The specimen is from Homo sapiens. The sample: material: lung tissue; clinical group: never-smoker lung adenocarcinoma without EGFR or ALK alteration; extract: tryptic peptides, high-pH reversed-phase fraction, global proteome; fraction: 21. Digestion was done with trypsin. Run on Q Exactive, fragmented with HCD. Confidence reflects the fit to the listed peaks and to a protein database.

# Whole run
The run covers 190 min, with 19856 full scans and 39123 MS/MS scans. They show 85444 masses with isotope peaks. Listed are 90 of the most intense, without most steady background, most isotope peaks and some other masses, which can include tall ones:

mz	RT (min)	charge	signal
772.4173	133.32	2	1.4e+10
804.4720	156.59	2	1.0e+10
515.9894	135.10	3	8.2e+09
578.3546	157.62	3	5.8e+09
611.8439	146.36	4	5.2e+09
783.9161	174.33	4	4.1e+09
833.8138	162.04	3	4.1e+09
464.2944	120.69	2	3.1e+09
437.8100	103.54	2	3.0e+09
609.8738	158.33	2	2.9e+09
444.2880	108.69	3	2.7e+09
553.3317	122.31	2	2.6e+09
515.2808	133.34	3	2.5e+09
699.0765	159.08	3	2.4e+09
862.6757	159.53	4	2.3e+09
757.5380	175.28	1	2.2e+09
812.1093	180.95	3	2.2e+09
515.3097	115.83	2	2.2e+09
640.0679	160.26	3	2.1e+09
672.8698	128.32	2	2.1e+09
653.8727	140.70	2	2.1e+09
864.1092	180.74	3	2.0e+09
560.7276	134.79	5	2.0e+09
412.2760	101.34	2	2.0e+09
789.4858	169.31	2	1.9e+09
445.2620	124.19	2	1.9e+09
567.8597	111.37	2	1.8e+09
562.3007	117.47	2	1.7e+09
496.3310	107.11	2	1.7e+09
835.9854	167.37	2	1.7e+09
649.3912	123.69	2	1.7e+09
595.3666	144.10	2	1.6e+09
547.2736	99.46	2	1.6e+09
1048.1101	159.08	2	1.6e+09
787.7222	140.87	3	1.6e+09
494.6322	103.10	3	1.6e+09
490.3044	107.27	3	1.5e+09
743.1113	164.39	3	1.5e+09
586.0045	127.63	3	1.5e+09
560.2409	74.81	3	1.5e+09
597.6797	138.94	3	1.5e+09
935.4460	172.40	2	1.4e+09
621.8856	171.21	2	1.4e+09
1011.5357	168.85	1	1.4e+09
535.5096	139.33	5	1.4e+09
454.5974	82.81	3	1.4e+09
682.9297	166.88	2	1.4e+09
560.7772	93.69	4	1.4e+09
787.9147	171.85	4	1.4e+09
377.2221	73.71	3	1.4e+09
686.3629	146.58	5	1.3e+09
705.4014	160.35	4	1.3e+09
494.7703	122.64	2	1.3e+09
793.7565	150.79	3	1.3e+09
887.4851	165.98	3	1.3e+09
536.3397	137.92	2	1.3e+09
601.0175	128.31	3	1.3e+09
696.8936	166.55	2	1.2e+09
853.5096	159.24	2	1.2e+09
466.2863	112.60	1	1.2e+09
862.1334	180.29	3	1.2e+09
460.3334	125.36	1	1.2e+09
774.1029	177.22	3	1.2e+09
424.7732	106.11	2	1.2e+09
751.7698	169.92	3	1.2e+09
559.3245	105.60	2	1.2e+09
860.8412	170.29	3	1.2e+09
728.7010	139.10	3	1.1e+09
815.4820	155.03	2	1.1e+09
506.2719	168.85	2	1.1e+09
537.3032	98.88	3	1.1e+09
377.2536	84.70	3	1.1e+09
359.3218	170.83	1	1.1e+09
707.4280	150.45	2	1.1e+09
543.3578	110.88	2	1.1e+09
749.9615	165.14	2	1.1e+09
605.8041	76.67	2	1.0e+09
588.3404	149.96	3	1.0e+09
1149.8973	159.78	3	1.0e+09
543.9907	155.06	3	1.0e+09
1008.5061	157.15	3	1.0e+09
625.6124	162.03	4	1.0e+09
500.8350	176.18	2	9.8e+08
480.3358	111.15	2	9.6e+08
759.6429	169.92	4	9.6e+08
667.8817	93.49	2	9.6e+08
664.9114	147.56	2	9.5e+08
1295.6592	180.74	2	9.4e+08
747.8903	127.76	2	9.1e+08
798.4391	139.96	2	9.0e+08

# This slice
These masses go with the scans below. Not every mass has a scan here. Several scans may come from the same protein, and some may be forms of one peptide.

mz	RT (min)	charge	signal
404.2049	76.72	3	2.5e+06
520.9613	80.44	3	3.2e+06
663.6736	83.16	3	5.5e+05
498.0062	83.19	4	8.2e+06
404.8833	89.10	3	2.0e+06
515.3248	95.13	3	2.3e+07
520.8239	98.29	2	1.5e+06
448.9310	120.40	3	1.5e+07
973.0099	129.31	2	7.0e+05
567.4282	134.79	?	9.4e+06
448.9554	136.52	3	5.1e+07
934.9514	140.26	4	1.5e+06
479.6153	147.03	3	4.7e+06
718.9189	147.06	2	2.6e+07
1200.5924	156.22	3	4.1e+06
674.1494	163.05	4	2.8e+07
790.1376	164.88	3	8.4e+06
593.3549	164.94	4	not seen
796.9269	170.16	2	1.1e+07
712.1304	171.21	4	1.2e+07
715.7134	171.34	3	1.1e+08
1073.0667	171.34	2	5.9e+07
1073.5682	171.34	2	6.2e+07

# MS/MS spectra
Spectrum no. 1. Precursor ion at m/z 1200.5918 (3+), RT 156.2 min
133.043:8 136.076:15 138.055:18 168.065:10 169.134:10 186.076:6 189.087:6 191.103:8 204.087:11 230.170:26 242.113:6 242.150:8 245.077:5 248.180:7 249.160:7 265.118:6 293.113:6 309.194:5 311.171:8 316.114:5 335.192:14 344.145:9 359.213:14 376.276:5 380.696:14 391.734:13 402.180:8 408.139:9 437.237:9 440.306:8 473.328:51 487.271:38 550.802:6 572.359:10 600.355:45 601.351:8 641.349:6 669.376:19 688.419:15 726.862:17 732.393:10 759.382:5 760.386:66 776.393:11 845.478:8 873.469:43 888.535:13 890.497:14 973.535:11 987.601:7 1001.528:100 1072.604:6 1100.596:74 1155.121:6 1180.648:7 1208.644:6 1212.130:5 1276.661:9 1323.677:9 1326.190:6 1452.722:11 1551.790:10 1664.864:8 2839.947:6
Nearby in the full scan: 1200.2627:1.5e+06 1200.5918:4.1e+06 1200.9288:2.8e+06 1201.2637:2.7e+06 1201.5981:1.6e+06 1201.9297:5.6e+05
Identified fragments:
m/z 191.103: y2
m/z 359.213: b1
m/z 487.271: b2
m/z 600.355: b3
m/z 760.386: b4
m/z 873.469: b5
m/z 1001.528: b6
m/z 1100.596: b7
m/z 1551.790: b22-18^2+
m/z 572.359: a3
m/z 732.393: a4
m/z 845.478: a5
m/z 973.535: a6
m/z 1072.604: a7
m/z 189.087: int ST
m/z 242.150: int QI
m/z 245.077: int DE
m/z 265.118: int YE-28
m/z 293.113: int YE
m/z 311.171: int PVN
m/z 344.145: int VDE
m/z 402.180: int QIC(cam)
m/z 408.139: int YED
m/z 133.043: imm C(cam)
m/z 136.076: imm Y
m/z 230.170: intact tag
Interpretation: (tmt)-EQIC(cam)LQVPVNENDM(ox)K(tmt)VDEVLYEDSSTA
Confidence: 90%
Source protein: 5-formyltetrahydrofolate cyclo-ligase (MTHFS, P49914)

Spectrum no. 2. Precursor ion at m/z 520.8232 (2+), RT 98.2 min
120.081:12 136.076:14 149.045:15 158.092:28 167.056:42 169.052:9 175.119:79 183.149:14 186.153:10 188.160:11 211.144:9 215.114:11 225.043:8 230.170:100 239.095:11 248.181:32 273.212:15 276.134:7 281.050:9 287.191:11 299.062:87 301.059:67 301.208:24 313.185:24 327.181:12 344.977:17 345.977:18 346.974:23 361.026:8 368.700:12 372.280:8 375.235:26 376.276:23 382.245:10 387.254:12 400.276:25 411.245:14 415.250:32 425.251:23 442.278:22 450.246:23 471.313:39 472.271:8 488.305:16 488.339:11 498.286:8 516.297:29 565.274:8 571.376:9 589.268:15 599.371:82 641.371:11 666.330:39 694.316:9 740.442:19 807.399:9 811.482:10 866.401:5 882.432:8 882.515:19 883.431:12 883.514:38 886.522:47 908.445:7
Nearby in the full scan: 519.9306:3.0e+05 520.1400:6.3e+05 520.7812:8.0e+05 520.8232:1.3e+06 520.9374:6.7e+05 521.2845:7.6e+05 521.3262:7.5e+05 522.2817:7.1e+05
Identified fragments:
m/z 175.119: y1
m/z 442.278: y4
m/z 641.371: y6
m/z 740.442: y7
m/z 301.208: b1
m/z 400.276: b2
m/z 471.313: b3
m/z 599.371: b4
m/z 158.092: y1-17
m/z 215.114: y2-17
m/z 425.251: y4-17
m/z 273.212: a1
m/z 372.280: a2
m/z 571.376: a4
m/z 230.170: intact tag
Interpretation: (tmt)-AVAQPLGR
Confidence: 99%
Source protein: Probable ATP-dependent RNA helicase DDX28 (DDX28, Q9NUL7)

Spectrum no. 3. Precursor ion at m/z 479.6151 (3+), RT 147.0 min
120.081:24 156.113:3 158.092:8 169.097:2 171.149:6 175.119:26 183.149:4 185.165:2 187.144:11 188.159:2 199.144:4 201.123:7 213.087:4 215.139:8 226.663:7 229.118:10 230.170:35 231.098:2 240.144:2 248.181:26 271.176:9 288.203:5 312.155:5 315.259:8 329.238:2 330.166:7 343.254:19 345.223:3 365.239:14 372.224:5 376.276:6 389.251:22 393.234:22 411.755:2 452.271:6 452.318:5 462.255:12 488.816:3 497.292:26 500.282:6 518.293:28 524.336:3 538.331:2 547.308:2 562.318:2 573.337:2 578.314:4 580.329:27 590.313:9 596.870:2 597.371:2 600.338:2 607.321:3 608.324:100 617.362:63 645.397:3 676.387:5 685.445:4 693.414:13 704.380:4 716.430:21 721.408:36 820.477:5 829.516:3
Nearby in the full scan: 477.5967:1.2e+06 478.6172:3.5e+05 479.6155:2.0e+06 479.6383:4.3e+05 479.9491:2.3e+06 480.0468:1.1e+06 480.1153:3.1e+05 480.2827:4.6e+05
Identified fragments:
m/z 175.119: y1
m/z 288.203: y2
m/z 389.251: y3
m/z 518.293: y4
m/z 617.362: y5
m/z 716.430: y6
m/z 829.516: y7
m/z 393.234: b1
m/z 608.324: b3
m/z 721.408: b4
m/z 820.477: b5
m/z 158.092: y1-17
m/z 271.176: y2-17
m/z 372.224: y3-17
m/z 500.282: y4-18
m/z 600.338: y5-17
m/z 462.255: b2-18
m/z 590.313: b3-18
m/z 704.380: b4-17
m/z 365.239: a1
m/z 452.271: a2
m/z 580.329: a3
m/z 693.414: a4
m/z 171.149: int VV-28
m/z 187.144: int TI-28
m/z 199.144: int VV
m/z 201.123: int VE-28
m/z 213.087: int ET-18
m/z 215.139: int TI
m/z 229.118: int VE
m/z 231.098: int ET
m/z 312.155: int VET-18
m/z 330.166: int VET
m/z 230.170: intact tag
Interpretation: (tmt)-YSQLVVETIR
Confidence: 99%
Source protein: Histone H1.10 (H1-10, Q92522)

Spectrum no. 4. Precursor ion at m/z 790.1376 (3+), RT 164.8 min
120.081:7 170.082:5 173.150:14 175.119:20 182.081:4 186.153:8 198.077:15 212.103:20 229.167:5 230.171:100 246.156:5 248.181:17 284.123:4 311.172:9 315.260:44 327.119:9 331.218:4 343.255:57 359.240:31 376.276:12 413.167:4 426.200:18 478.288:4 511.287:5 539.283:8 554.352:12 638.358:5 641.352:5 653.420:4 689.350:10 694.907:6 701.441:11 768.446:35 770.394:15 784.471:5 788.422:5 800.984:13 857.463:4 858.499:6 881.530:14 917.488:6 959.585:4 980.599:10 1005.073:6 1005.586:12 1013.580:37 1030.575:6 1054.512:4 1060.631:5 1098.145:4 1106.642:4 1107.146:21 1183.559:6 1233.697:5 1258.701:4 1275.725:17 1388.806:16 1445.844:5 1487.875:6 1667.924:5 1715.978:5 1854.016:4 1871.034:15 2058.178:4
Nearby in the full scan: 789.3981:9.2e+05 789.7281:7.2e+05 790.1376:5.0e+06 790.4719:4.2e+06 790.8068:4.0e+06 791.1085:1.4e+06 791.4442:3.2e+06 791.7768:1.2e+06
Identified fragments:
m/z 175.119: y1
m/z 246.156: y2
m/z 359.240: y3
m/z 959.585: y6
m/z 1060.631: y7
m/z 1275.725: y9
m/z 1388.806: y10
m/z 694.907: y10^2+
m/z 1487.875: y11
m/z 800.984: y12^2+
m/z 1715.978: y13
m/z 858.499: y13^2+
m/z 1013.580: y16^2+
m/z 343.255: b1
m/z 554.352: b3
m/z 653.420: b4
m/z 768.446: b5
m/z 881.530: b6
m/z 980.599: b7
m/z 1005.586: b14^2+
m/z 1258.701: y9-17
m/z 1005.073: y16-17^2+
m/z 315.260: a1
m/z 212.103: int PN
m/z 311.172: int PNV
m/z 426.200: int PNVD
m/z 539.283: int PNVDL
m/z 230.171: intact tag
Interpretation: (tmt)-LPNVDLVLSQTK(tmt)QDIAR
Confidence: 99%
Source protein: Laminin subunit beta-3 (LAMB3, Q13751)

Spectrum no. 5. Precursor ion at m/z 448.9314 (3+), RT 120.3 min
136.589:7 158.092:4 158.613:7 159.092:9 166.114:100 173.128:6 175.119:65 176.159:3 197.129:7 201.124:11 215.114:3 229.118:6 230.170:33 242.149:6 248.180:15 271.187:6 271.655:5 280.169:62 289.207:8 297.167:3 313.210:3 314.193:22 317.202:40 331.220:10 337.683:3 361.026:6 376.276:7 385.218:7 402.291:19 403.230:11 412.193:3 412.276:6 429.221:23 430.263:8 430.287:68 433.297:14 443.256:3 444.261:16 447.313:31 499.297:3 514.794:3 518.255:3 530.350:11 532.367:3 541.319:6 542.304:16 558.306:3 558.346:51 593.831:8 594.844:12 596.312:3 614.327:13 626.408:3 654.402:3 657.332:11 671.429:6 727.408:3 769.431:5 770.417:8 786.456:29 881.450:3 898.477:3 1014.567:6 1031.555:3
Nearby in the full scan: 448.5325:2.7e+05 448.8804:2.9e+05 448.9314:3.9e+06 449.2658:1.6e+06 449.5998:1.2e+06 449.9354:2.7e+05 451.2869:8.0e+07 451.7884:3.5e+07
Identified fragments:
m/z 175.119: y1
m/z 331.220: y2
m/z 166.114: y2^2+
m/z 280.169: y4^2+
m/z 337.683: y5^2+
m/z 514.794: y8^2+
m/z 317.202: b1
m/z 430.287: b2
m/z 558.346: b3
m/z 671.429: b4
m/z 786.456: b5
m/z 1014.567: b7
m/z 158.092: y1-17
m/z 313.210: y2-18
m/z 314.193: y2-17
m/z 429.221: y3-17
m/z 215.114: y3-17^2+
m/z 542.304: y4-17
m/z 271.655: y4-17^2+
m/z 657.332: y5-17
m/z 770.417: y6-17
m/z 385.218: y6-18^2+
m/z 898.477: y7-17
m/z 412.276: b2-18
m/z 541.319: b3-17
m/z 654.402: b4-17
m/z 769.431: b5-17
m/z 289.207: a1
m/z 402.291: a2
m/z 530.350: a3
m/z 443.256: precursor-17^3+
m/z 201.124: int LD-28
m/z 229.118: int LD
m/z 242.149: int LQ
m/z 230.170: intact tag
Interpretation: (tmt)-SLQLDLDRR
Confidence: 99%
Source protein: Laminin subunit beta-3 (LAMB3, Q13751)

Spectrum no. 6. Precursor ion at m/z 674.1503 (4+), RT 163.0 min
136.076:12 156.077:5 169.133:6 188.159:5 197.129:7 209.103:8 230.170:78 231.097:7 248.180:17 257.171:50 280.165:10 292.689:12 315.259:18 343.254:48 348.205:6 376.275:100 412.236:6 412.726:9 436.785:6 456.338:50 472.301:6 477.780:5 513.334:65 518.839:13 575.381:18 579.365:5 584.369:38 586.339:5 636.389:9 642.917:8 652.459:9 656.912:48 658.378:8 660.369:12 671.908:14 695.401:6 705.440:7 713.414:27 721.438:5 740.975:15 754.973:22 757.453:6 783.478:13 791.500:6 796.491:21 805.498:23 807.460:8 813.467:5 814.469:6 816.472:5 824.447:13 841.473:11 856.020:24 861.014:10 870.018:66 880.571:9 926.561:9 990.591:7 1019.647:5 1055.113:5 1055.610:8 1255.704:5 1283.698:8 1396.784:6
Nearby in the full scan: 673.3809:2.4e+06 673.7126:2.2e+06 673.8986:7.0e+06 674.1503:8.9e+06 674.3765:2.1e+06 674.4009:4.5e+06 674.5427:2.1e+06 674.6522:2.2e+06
Identified fragments:
m/z 376.275: y1
m/z 513.334: y2
m/z 257.171: y2^2+
m/z 584.369: y3
m/z 292.689: y3^2+
m/z 713.414: y4
m/z 841.473: y5
m/z 477.780: y6^2+
m/z 343.254: b1
m/z 456.338: b2
m/z 652.459: b4
m/z 880.571: b6
m/z 518.839: b7^2+
m/z 575.381: b8^2+
m/z 656.912: b9^2+
m/z 705.440: b10^2+
m/z 754.973: b11^2+
m/z 805.498: b12^2+
m/z 870.018: b13^2+
m/z 926.561: b14^2+
m/z 990.591: b15^2+
m/z 1055.113: b16^2+
m/z 695.401: y4-18
m/z 348.205: y4-18^2+
m/z 824.447: y5-17
m/z 412.236: y5-18^2+
m/z 412.726: y5-17^2+
m/z 1019.647: b7-17
m/z 796.491: b12-18^2+
m/z 861.014: b13-18^2+
m/z 315.259: a1
m/z 169.133: int PV-28
m/z 197.129: int PV
m/z 209.103: int AH
m/z 231.097: int TE
m/z 136.076: imm Y
m/z 230.170: intact tag
m/z 1055.610: b16^2+ 13C
Interpretation: (tmt)-LLPVLDRIYPVTEIQEAHK(tmt) via the M+1 peak
Confidence: 99%
Source protein: Quinone oxidoreductase PIG3 (TP53I3, Q53FA7)

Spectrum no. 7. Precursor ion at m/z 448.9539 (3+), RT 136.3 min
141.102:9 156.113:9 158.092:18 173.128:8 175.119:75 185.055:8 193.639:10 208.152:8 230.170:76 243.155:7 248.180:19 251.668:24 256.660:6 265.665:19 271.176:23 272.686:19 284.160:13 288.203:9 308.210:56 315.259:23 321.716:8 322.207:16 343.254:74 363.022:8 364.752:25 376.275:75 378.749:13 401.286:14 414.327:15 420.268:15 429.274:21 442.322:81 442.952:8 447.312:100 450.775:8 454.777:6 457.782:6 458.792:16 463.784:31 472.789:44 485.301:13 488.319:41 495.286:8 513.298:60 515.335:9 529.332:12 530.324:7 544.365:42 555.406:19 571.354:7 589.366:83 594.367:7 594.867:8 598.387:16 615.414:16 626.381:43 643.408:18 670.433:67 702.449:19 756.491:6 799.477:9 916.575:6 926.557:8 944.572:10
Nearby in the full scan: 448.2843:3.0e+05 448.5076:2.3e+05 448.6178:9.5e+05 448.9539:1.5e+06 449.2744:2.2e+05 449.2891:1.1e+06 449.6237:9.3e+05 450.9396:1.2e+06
Identified fragments:
m/z 175.119: y1
m/z 288.203: y2
m/z 401.286: y3
m/z 488.319: y4
m/z 589.366: y5
m/z 702.449: y6
m/z 193.639: b1^2+
m/z 530.324: b3
m/z 265.665: b3^2+
m/z 643.408: b4
m/z 322.207: b4^2+
m/z 756.491: b5
m/z 378.749: b5^2+
m/z 429.274: b6^2+
m/z 944.572: b7
m/z 472.789: b7^2+
m/z 529.332: b8^2+
m/z 158.092: y1-17
m/z 271.176: y2-17
m/z 571.354: y5-18
m/z 513.298: b3-17
m/z 256.660: b3-18^2+
m/z 626.381: b4-17
m/z 420.268: b6-18^2+
m/z 926.557: b7-18
m/z 463.784: b7-18^2+
m/z 615.414: a4
m/z 916.575: a7
m/z 442.952: precursor-18^3+
m/z 230.170: intact tag
Interpretation: (tmt)-RGSLITSLLR
Confidence: 99%
Source protein: Quinone oxidoreductase PIG3 (TP53I3, Q53FA7)

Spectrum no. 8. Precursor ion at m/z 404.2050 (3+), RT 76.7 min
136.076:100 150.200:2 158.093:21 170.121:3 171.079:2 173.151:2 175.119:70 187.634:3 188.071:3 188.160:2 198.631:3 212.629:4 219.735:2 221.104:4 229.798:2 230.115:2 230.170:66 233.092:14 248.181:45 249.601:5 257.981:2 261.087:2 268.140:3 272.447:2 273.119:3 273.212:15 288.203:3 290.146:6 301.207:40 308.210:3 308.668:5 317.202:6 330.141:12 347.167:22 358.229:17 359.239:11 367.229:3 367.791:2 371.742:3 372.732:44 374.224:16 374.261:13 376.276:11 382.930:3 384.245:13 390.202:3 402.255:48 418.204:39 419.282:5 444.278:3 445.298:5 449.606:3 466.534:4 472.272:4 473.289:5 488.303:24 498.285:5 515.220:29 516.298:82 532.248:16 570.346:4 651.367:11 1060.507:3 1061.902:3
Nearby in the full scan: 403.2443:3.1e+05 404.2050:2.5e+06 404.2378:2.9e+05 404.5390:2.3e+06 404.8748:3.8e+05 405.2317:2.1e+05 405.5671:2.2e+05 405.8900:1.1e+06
Identified fragments:
m/z 175.119: y1
m/z 290.146: y2
m/z 347.167: y3
m/z 418.204: y4
m/z 532.248: y5
m/z 301.207: b1
m/z 402.255: b2
m/z 516.298: b3
m/z 158.093: y1-17
m/z 273.119: y2-17
m/z 330.141: y3-17
m/z 515.220: y5-17
m/z 384.245: b2-18
m/z 498.285: b3-18
m/z 273.212: a1
m/z 374.261: a2
m/z 488.303: a3
m/z 136.076: imm Y
m/z 230.170: intact tag
Interpretation: (tmt)-ATNYNAGDR
Confidence: 99%
Source protein: Lysozyme C (LYZ, P61626)

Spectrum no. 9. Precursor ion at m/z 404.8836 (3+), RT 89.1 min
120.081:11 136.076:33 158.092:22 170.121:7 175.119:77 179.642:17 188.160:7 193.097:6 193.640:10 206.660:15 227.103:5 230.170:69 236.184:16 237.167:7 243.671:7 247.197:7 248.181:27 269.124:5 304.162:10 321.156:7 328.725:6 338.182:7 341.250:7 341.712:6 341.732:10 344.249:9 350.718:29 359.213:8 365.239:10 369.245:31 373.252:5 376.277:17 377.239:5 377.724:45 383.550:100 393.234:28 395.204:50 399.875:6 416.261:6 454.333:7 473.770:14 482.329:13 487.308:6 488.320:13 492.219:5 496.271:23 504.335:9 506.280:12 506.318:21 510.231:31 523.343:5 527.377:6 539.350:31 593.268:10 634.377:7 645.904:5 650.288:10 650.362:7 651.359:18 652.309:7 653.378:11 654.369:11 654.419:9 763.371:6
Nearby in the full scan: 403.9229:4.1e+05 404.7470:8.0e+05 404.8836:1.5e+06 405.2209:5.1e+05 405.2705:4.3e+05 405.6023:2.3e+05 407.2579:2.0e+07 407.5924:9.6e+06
Identified fragments:
m/z 175.119: y1
m/z 338.182: y2
m/z 395.204: y3
m/z 510.231: y4
m/z 193.640: b1^2+
m/z 158.092: y1-17
m/z 321.156: y2-17
m/z 492.219: y4-18
m/z 593.268: y5-64
m/z 650.288: y6-64
m/z 763.371: y7-64
m/z 482.329: b2-17
m/z 539.350: b3-17
m/z 383.550: precursor-64^3+
m/z 136.076: imm Y
m/z 230.170: intact tag
Interpretation: (tmt)-RLGM(ox)DGYR
Confidence: 99%
Source protein: Lysozyme C (LYZ, P61626)

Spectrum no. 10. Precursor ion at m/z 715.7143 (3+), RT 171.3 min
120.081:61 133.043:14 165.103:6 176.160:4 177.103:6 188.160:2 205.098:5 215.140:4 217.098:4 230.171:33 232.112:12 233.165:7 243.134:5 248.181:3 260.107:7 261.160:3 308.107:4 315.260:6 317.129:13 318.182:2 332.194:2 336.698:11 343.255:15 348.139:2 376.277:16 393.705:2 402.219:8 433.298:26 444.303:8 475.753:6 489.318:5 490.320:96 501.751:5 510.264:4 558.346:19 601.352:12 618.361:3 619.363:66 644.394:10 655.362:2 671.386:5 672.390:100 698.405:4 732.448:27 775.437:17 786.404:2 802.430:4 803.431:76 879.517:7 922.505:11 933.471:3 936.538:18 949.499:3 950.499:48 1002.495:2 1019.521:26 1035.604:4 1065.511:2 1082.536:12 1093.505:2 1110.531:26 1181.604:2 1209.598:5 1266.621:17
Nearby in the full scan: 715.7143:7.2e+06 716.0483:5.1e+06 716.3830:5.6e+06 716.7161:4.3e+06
Identified fragments:
m/z 376.277: y1
m/z 433.298: y2
m/z 490.320: y3
m/z 619.363: y4
m/z 732.448: y5
m/z 879.517: y6
m/z 936.538: y7
m/z 1035.604: y8
m/z 343.255: b1
m/z 444.303: b2
m/z 558.346: b3
m/z 672.390: b4
m/z 803.431: b5
m/z 950.499: b6
m/z 1110.531: b7
m/z 1209.598: b8
m/z 1266.621: b9
m/z 601.352: y4-18
m/z 655.362: b4-17
m/z 786.404: b5-17
m/z 933.471: b6-17
m/z 1093.505: b7-17
m/z 315.260: a1
m/z 644.394: a4
m/z 775.437: a5
m/z 922.505: a6
m/z 1082.536: a7
m/z 1181.604: a8
m/z 177.103: int GF-28
m/z 205.098: int GF
m/z 215.140: int LE-28
m/z 232.112: int C(cam)V-28
m/z 233.165: int FL-28
m/z 243.134: int LE
m/z 260.107: int C(cam)V
m/z 261.160: int FL
m/z 308.107: int FC(cam)
m/z 317.129: int C(cam)VG
m/z 318.182: int GFL
m/z 120.081: imm F
m/z 133.043: imm C(cam)
m/z 230.171: intact tag
Interpretation: (tmt)-ITNNMFC(cam)VGFLEGGK(tmt)
Confidence: 99%
Source protein: Trypsin-2 (PRSS2, P07478)

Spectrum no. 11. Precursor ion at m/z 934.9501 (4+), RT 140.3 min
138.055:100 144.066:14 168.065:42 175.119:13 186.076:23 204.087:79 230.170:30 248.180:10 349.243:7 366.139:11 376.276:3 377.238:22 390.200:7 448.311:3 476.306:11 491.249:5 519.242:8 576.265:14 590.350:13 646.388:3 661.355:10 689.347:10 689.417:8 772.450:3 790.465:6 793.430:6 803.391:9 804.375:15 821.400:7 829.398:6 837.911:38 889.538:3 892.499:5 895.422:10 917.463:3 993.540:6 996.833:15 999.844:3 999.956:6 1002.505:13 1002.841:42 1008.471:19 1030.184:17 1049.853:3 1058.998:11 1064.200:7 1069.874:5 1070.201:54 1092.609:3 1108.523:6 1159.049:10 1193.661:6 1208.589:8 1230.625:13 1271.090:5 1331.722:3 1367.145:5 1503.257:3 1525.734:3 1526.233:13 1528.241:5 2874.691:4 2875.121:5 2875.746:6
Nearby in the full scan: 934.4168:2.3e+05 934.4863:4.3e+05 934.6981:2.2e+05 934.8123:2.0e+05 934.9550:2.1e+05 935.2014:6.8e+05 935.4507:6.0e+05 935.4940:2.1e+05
Identified fragments: none made
Interpretation: no confident match

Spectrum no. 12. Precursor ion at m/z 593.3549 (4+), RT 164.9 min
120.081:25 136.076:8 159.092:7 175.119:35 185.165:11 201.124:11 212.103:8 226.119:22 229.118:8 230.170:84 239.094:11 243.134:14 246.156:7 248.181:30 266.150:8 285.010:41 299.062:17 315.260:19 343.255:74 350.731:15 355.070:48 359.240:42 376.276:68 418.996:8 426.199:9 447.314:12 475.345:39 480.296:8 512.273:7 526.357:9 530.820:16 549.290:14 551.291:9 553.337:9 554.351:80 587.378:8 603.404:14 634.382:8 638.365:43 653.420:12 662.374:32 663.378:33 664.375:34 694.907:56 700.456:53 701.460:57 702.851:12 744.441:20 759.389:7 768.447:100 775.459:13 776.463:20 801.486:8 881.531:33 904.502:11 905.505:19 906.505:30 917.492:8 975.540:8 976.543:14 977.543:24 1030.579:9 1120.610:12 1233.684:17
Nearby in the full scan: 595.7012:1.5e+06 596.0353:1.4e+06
Identified fragments:
m/z 175.119: y1
m/z 246.156: y2
m/z 359.240: y3
m/z 480.296: y6^2+
m/z 530.820: y7^2+
m/z 638.365: y9^2+
m/z 694.907: y10^2+
m/z 744.441: y11^2+
m/z 343.255: b1
m/z 554.351: b3
m/z 653.420: b4
m/z 768.447: b5
m/z 881.531: b6
m/z 315.260: a1
m/z 526.357: a3
m/z 426.199: int PNVD
m/z 230.170: intact tag
Interpretation: (tmt)-LPNVDLVLSQTK(tmt)QDIAR via the M+2 peak
Confidence: 99%
Source protein: Laminin subunit beta-3 (LAMB3, Q13751)

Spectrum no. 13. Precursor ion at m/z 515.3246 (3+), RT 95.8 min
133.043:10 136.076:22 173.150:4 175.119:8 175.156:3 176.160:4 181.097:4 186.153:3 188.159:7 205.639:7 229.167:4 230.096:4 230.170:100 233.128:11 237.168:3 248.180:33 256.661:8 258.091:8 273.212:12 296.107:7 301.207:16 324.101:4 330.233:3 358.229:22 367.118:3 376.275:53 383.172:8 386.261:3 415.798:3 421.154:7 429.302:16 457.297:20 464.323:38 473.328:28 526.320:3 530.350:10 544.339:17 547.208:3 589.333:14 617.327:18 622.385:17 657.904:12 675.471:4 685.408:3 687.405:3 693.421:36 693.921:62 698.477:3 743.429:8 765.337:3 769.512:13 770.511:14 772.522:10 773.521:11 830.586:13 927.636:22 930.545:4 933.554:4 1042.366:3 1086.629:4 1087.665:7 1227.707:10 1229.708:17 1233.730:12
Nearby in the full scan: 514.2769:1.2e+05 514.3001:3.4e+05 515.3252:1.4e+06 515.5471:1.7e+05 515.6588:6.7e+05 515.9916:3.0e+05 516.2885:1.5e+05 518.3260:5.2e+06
Identified fragments:
m/z 376.275: y1
m/z 830.586: y3
m/z 415.798: y3^2+
m/z 927.636: y4
m/z 464.323: y4^2+
m/z 1087.665: y5
m/z 544.339: y5^2+
m/z 622.385: y7^2+
m/z 301.207: b1
m/z 358.229: b2
m/z 457.297: b3
m/z 617.327: b4
m/z 273.212: a1
m/z 330.233: a2
m/z 429.302: a3
m/z 589.333: a4
m/z 133.043: imm C(cam)
m/z 230.170: intact tag
Interpretation: (tmt)-AGVC(cam)PPK(tmt)K(tmt)
Confidence: 98%
Source protein: Antileukoproteinase (SLPI, P03973)

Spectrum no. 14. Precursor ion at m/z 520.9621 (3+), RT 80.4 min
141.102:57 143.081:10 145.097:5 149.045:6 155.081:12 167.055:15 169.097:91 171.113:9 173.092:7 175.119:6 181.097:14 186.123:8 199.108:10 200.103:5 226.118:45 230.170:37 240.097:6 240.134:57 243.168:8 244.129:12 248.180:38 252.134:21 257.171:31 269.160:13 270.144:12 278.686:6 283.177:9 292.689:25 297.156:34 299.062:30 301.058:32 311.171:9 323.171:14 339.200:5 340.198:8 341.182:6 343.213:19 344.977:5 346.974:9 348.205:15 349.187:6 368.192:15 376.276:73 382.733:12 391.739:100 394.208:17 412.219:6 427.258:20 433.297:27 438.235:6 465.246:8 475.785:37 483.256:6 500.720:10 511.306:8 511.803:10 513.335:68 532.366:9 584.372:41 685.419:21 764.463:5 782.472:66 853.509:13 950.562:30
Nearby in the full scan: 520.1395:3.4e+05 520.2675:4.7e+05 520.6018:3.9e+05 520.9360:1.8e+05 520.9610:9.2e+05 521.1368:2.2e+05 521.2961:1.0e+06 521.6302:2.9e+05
Identified fragments:
m/z 376.276: y1
m/z 513.335: y2
m/z 257.171: y2^2+
m/z 584.372: y3
m/z 292.689: y3^2+
m/z 685.419: y4
m/z 343.213: y4^2+
m/z 782.472: y5
m/z 391.739: y5^2+
m/z 853.509: y6
m/z 427.258: y6^2+
m/z 950.562: y7
m/z 475.785: y7^2+
m/z 511.306: y8^2+
m/z 226.118: b3
m/z 297.156: b4
m/z 368.192: b5
m/z 764.463: y5-18
m/z 382.733: y5-18^2+
m/z 269.160: a4
m/z 340.198: a5
m/z 141.102: int AP-28
m/z 143.081: int AA
m/z 145.097: int AT-28
m/z 155.081: int AT-18
m/z 169.097: int AP
m/z 171.113: int PT-28
m/z 173.092: int AT
m/z 181.097: int PT-18
m/z 199.108: int PT
m/z 240.134: int APA
m/z 244.129: int AAT
m/z 252.134: int TAP-18
m/z 270.144: int TAP
m/z 311.171: int APAA
m/z 341.182: int ATAP
m/z 412.219: int PAAAT
m/z 438.235: int PAPTA
m/z 483.256: int PAAATA
m/z 230.170: intact tag
m/z 511.803: y8^2+ 13C
Interpretation: GAPAAATAPAPTAHK(tmt)
Confidence: 98%
Source protein: Histone H1.10 (H1-10, Q92522)

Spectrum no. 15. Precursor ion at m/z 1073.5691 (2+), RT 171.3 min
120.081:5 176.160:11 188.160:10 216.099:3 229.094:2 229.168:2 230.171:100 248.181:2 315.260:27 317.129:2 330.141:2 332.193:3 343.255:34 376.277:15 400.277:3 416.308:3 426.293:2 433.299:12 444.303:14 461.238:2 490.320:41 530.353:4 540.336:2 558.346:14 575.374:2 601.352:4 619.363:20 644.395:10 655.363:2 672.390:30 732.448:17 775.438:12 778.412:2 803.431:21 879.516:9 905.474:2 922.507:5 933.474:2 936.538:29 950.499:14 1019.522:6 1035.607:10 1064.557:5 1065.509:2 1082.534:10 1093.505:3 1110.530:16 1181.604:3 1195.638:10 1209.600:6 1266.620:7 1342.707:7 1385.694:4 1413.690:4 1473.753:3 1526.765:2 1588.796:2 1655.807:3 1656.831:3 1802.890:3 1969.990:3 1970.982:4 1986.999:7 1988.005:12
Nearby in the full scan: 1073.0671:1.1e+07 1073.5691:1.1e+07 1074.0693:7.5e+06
Identified fragments:
m/z 376.277: y1
m/z 433.299: y2
m/z 490.320: y3
m/z 619.363: y4
m/z 732.448: y5
m/z 879.516: y6
m/z 936.538: y7
m/z 1035.607: y8
m/z 1195.638: y9
m/z 1342.707: y10
m/z 1473.753: y11
m/z 1802.890: y14
m/z 343.255: b1
m/z 444.303: b2
m/z 558.346: b3
m/z 672.390: b4
m/z 803.431: b5
m/z 950.499: b6
m/z 1110.530: b7
m/z 1209.600: b8
m/z 1266.620: b9
m/z 1413.690: b10
m/z 1526.765: b11
m/z 1655.807: b12
m/z 601.352: y4-18
m/z 426.293: b2-18
m/z 540.336: b3-18
m/z 655.363: b4-17
m/z 933.474: b6-17
m/z 1093.505: b7-17
m/z 315.260: a1
m/z 416.308: a2
m/z 530.353: a3
m/z 644.395: a4
m/z 775.438: a5
m/z 922.507: a6
m/z 1082.534: a7
m/z 1181.604: a8
m/z 1385.694: a10
m/z 1064.557: precursor-17^2+
m/z 216.099: int TN
m/z 229.094: int NN
m/z 317.129: int C(cam)VG
m/z 330.141: int TNN
m/z 120.081: imm F
m/z 230.171: intact tag
Interpretation: (tmt)-ITNNMFC(cam)VGFLEGGK(tmt) via the M+1 peak
Confidence: 99%
Source protein: Trypsin-2 (PRSS2, P07478)

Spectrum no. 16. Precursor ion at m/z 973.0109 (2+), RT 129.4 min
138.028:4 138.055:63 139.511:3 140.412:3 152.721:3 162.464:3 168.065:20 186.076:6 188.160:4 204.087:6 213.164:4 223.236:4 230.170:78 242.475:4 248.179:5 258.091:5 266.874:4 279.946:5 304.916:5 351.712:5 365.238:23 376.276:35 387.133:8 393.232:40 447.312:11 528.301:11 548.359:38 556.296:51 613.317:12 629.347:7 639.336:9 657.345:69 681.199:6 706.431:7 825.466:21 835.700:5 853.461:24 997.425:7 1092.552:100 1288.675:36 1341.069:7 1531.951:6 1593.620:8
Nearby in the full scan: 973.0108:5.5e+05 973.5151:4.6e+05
Identified fragments:
m/z 376.276: y1
m/z 447.312: y2
m/z 548.359: y3
m/z 706.431: y5
m/z 1092.552: y8
m/z 1288.675: y10
m/z 393.232: b1
m/z 556.296: b2
m/z 657.345: b3
m/z 853.461: b5
m/z 639.336: b3-18
m/z 365.238: a1
m/z 528.301: a2
m/z 629.347: a3
m/z 825.466: a5
m/z 258.091: int PC(cam)
m/z 387.133: int PC(cam)E
m/z 230.170: intact tag
Interpretation: (tmt)-YYTPVPC(cam)ESATAK(tmt)
Confidence: 99%
Source protein: Signal transducer and activator of transcription 5B (STAT5B, P51692)

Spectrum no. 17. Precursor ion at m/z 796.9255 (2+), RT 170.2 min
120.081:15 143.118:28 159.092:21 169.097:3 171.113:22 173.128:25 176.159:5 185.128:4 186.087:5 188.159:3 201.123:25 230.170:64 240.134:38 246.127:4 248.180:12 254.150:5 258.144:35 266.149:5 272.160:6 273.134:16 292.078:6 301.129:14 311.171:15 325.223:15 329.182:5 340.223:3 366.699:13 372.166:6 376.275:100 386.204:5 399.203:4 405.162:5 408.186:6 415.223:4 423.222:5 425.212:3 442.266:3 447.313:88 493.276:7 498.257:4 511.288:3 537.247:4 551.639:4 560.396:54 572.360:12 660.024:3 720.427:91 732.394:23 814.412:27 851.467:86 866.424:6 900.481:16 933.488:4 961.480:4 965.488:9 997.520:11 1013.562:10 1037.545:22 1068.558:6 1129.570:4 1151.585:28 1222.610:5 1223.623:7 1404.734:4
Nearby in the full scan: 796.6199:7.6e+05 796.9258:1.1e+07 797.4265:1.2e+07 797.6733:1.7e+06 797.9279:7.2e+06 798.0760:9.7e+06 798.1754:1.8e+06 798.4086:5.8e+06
Identified fragments:
m/z 376.275: y1
m/z 447.313: y2
m/z 560.396: y3
m/z 720.427: y4
m/z 851.467: y5
m/z 1037.545: y6
m/z 1151.585: y7
m/z 171.113: b2
m/z 258.144: b3
m/z 442.266: b5
m/z 1404.734: y10-18
m/z 240.134: b3-18
m/z 143.118: a2
m/z 173.128: int IS-28
m/z 185.128: int LA
m/z 186.087: int AN
m/z 201.123: int IS
m/z 254.150: int SLA-18
m/z 272.160: int SLA
m/z 273.134: int NW-28
m/z 292.078: int MC(cam)
m/z 301.129: int NW
m/z 372.166: int ANW
m/z 386.204: int SLAN
m/z 405.162: int MC(cam)L
m/z 159.092: imm W
m/z 230.170: intact tag
Interpretation: GISLANWMC(cam)LAK(tmt)
Confidence: 95%
Source protein: Lysozyme C (LYZ, P61626)

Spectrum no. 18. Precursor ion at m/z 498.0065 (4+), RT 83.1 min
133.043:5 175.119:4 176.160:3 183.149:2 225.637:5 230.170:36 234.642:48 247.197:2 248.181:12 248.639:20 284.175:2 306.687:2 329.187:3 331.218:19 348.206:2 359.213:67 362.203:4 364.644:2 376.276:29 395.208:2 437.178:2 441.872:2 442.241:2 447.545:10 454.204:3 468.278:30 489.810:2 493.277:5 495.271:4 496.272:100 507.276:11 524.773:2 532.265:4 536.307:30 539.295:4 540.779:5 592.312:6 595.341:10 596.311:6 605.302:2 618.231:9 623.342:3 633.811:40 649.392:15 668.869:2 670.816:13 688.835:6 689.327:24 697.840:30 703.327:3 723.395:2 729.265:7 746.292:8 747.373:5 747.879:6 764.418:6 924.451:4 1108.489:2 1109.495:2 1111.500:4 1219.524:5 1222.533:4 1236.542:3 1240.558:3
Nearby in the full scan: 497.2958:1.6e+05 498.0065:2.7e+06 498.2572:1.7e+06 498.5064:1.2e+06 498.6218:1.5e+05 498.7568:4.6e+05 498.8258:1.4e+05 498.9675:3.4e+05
Identified fragments:
m/z 376.276: y1
m/z 536.307: y2
m/z 649.392: y3
m/z 764.418: y4
m/z 924.451: y5
m/z 540.779: y6^2+
m/z 605.302: y7^2+
m/z 633.811: y8^2+
m/z 697.840: y9^2+
m/z 747.373: y10^2+
m/z 359.213: b1
m/z 496.272: b2
m/z 248.639: b2^2+
m/z 595.341: b3
m/z 723.395: b4
m/z 362.203: b4^2+
m/z 670.816: b9^2+
m/z 447.545: b9^3+
m/z 532.265: y6-17^2+
m/z 688.835: y9-18^2+
m/z 689.327: y9-17^2+
m/z 524.773: b7-17^2+
m/z 331.218: a1
m/z 468.278: a2
m/z 133.043: imm C(cam)
m/z 230.170: intact tag
m/z 747.879: y10^2+ 13C
Interpretation: (tmt)-EHVQGERC(cam)DLC(cam)K(tmt)
Confidence: 99%
Source protein: Laminin subunit beta-3 (LAMB3, Q13751)

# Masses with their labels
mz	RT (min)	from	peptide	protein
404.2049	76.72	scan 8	(tmt)-ATNYNAGDR	LYZ
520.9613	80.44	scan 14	GAPAAATAPAPTAHK(tmt)	H1-10
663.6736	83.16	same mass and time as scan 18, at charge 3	(tmt)-EHVQGERC(cam)DLC(cam)K(tmt)	LAMB3
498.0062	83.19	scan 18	(tmt)-EHVQGERC(cam)DLC(cam)K(tmt)	LAMB3
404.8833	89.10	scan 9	(tmt)-RLGM(ox)DGYR	LYZ
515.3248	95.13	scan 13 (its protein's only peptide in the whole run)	(tmt)-AGVC(cam)PPK(tmt)K(tmt)	SLPI (rests on one peptide)
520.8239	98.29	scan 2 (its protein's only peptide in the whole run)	(tmt)-AVAQPLGR	DDX28 (rests on one peptide)
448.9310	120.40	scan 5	(tmt)-SLQLDLDRR	LAMB3
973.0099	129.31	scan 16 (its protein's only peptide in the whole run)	(tmt)-YYTPVPC(cam)ESATAK(tmt)	STAT5B (rests on one peptide)
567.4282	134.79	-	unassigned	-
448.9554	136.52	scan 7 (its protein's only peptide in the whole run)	(tmt)-RGSLITSLLR	TP53I3 (rests on one peptide)
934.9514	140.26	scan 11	unassigned	-
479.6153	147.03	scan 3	(tmt)-YSQLVVETIR	H1-10
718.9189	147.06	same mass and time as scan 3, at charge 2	(tmt)-YSQLVVETIR	H1-10
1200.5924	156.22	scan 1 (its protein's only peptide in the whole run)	(tmt)-EQIC(cam)LQVPVNENDM(ox)K(tmt)VDEVLYEDSSTA	MTHFS (rests on one peptide)
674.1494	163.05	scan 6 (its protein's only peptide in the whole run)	(tmt)-LLPVLDRIYPVTEIQEAHK(tmt) via the M+1 peak	TP53I3 (rests on one peptide)
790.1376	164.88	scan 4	(tmt)-LPNVDLVLSQTK(tmt)QDIAR	LAMB3
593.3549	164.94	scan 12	(tmt)-LPNVDLVLSQTK(tmt)QDIAR via the M+2 peak	LAMB3
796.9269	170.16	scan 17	GISLANWMC(cam)LAK(tmt)	LYZ
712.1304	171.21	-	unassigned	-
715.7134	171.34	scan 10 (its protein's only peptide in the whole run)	(tmt)-ITNNMFC(cam)VGFLEGGK(tmt)	PRSS2 (rests on one peptide)
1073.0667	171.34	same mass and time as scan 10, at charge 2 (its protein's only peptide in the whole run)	(tmt)-ITNNMFC(cam)VGFLEGGK(tmt)	PRSS2 (rests on one peptide)
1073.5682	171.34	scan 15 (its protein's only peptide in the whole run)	(tmt)-ITNNMFC(cam)VGFLEGGK(tmt) via the M+1 peak	PRSS2 (rests on one peptide)

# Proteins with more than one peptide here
- Scans 3 and 14: 2 peptides of Histone H1.10 (H1-10, Q92522). These scans cover residues 48-57 and 129-143 of its 213 residues.
- Scans 4, 5, 12 and 18: 3 peptides of Laminin subunit beta-3 (LAMB3, Q13751). These scans cover residues 105-113, 403-414 and 942-958 of its 1172 residues.
- Scans 6 and 7: 2 peptides of Quinone oxidoreductase PIG3 (TP53I3, Q53FA7). These scans cover residues 258-267 and 297-315 of its 332 residues.
- Scans 8, 9 and 17: 3 peptides of Lysozyme C (LYZ, P61626). These scans cover residues 32-51 and 60-68 of its 148 residues.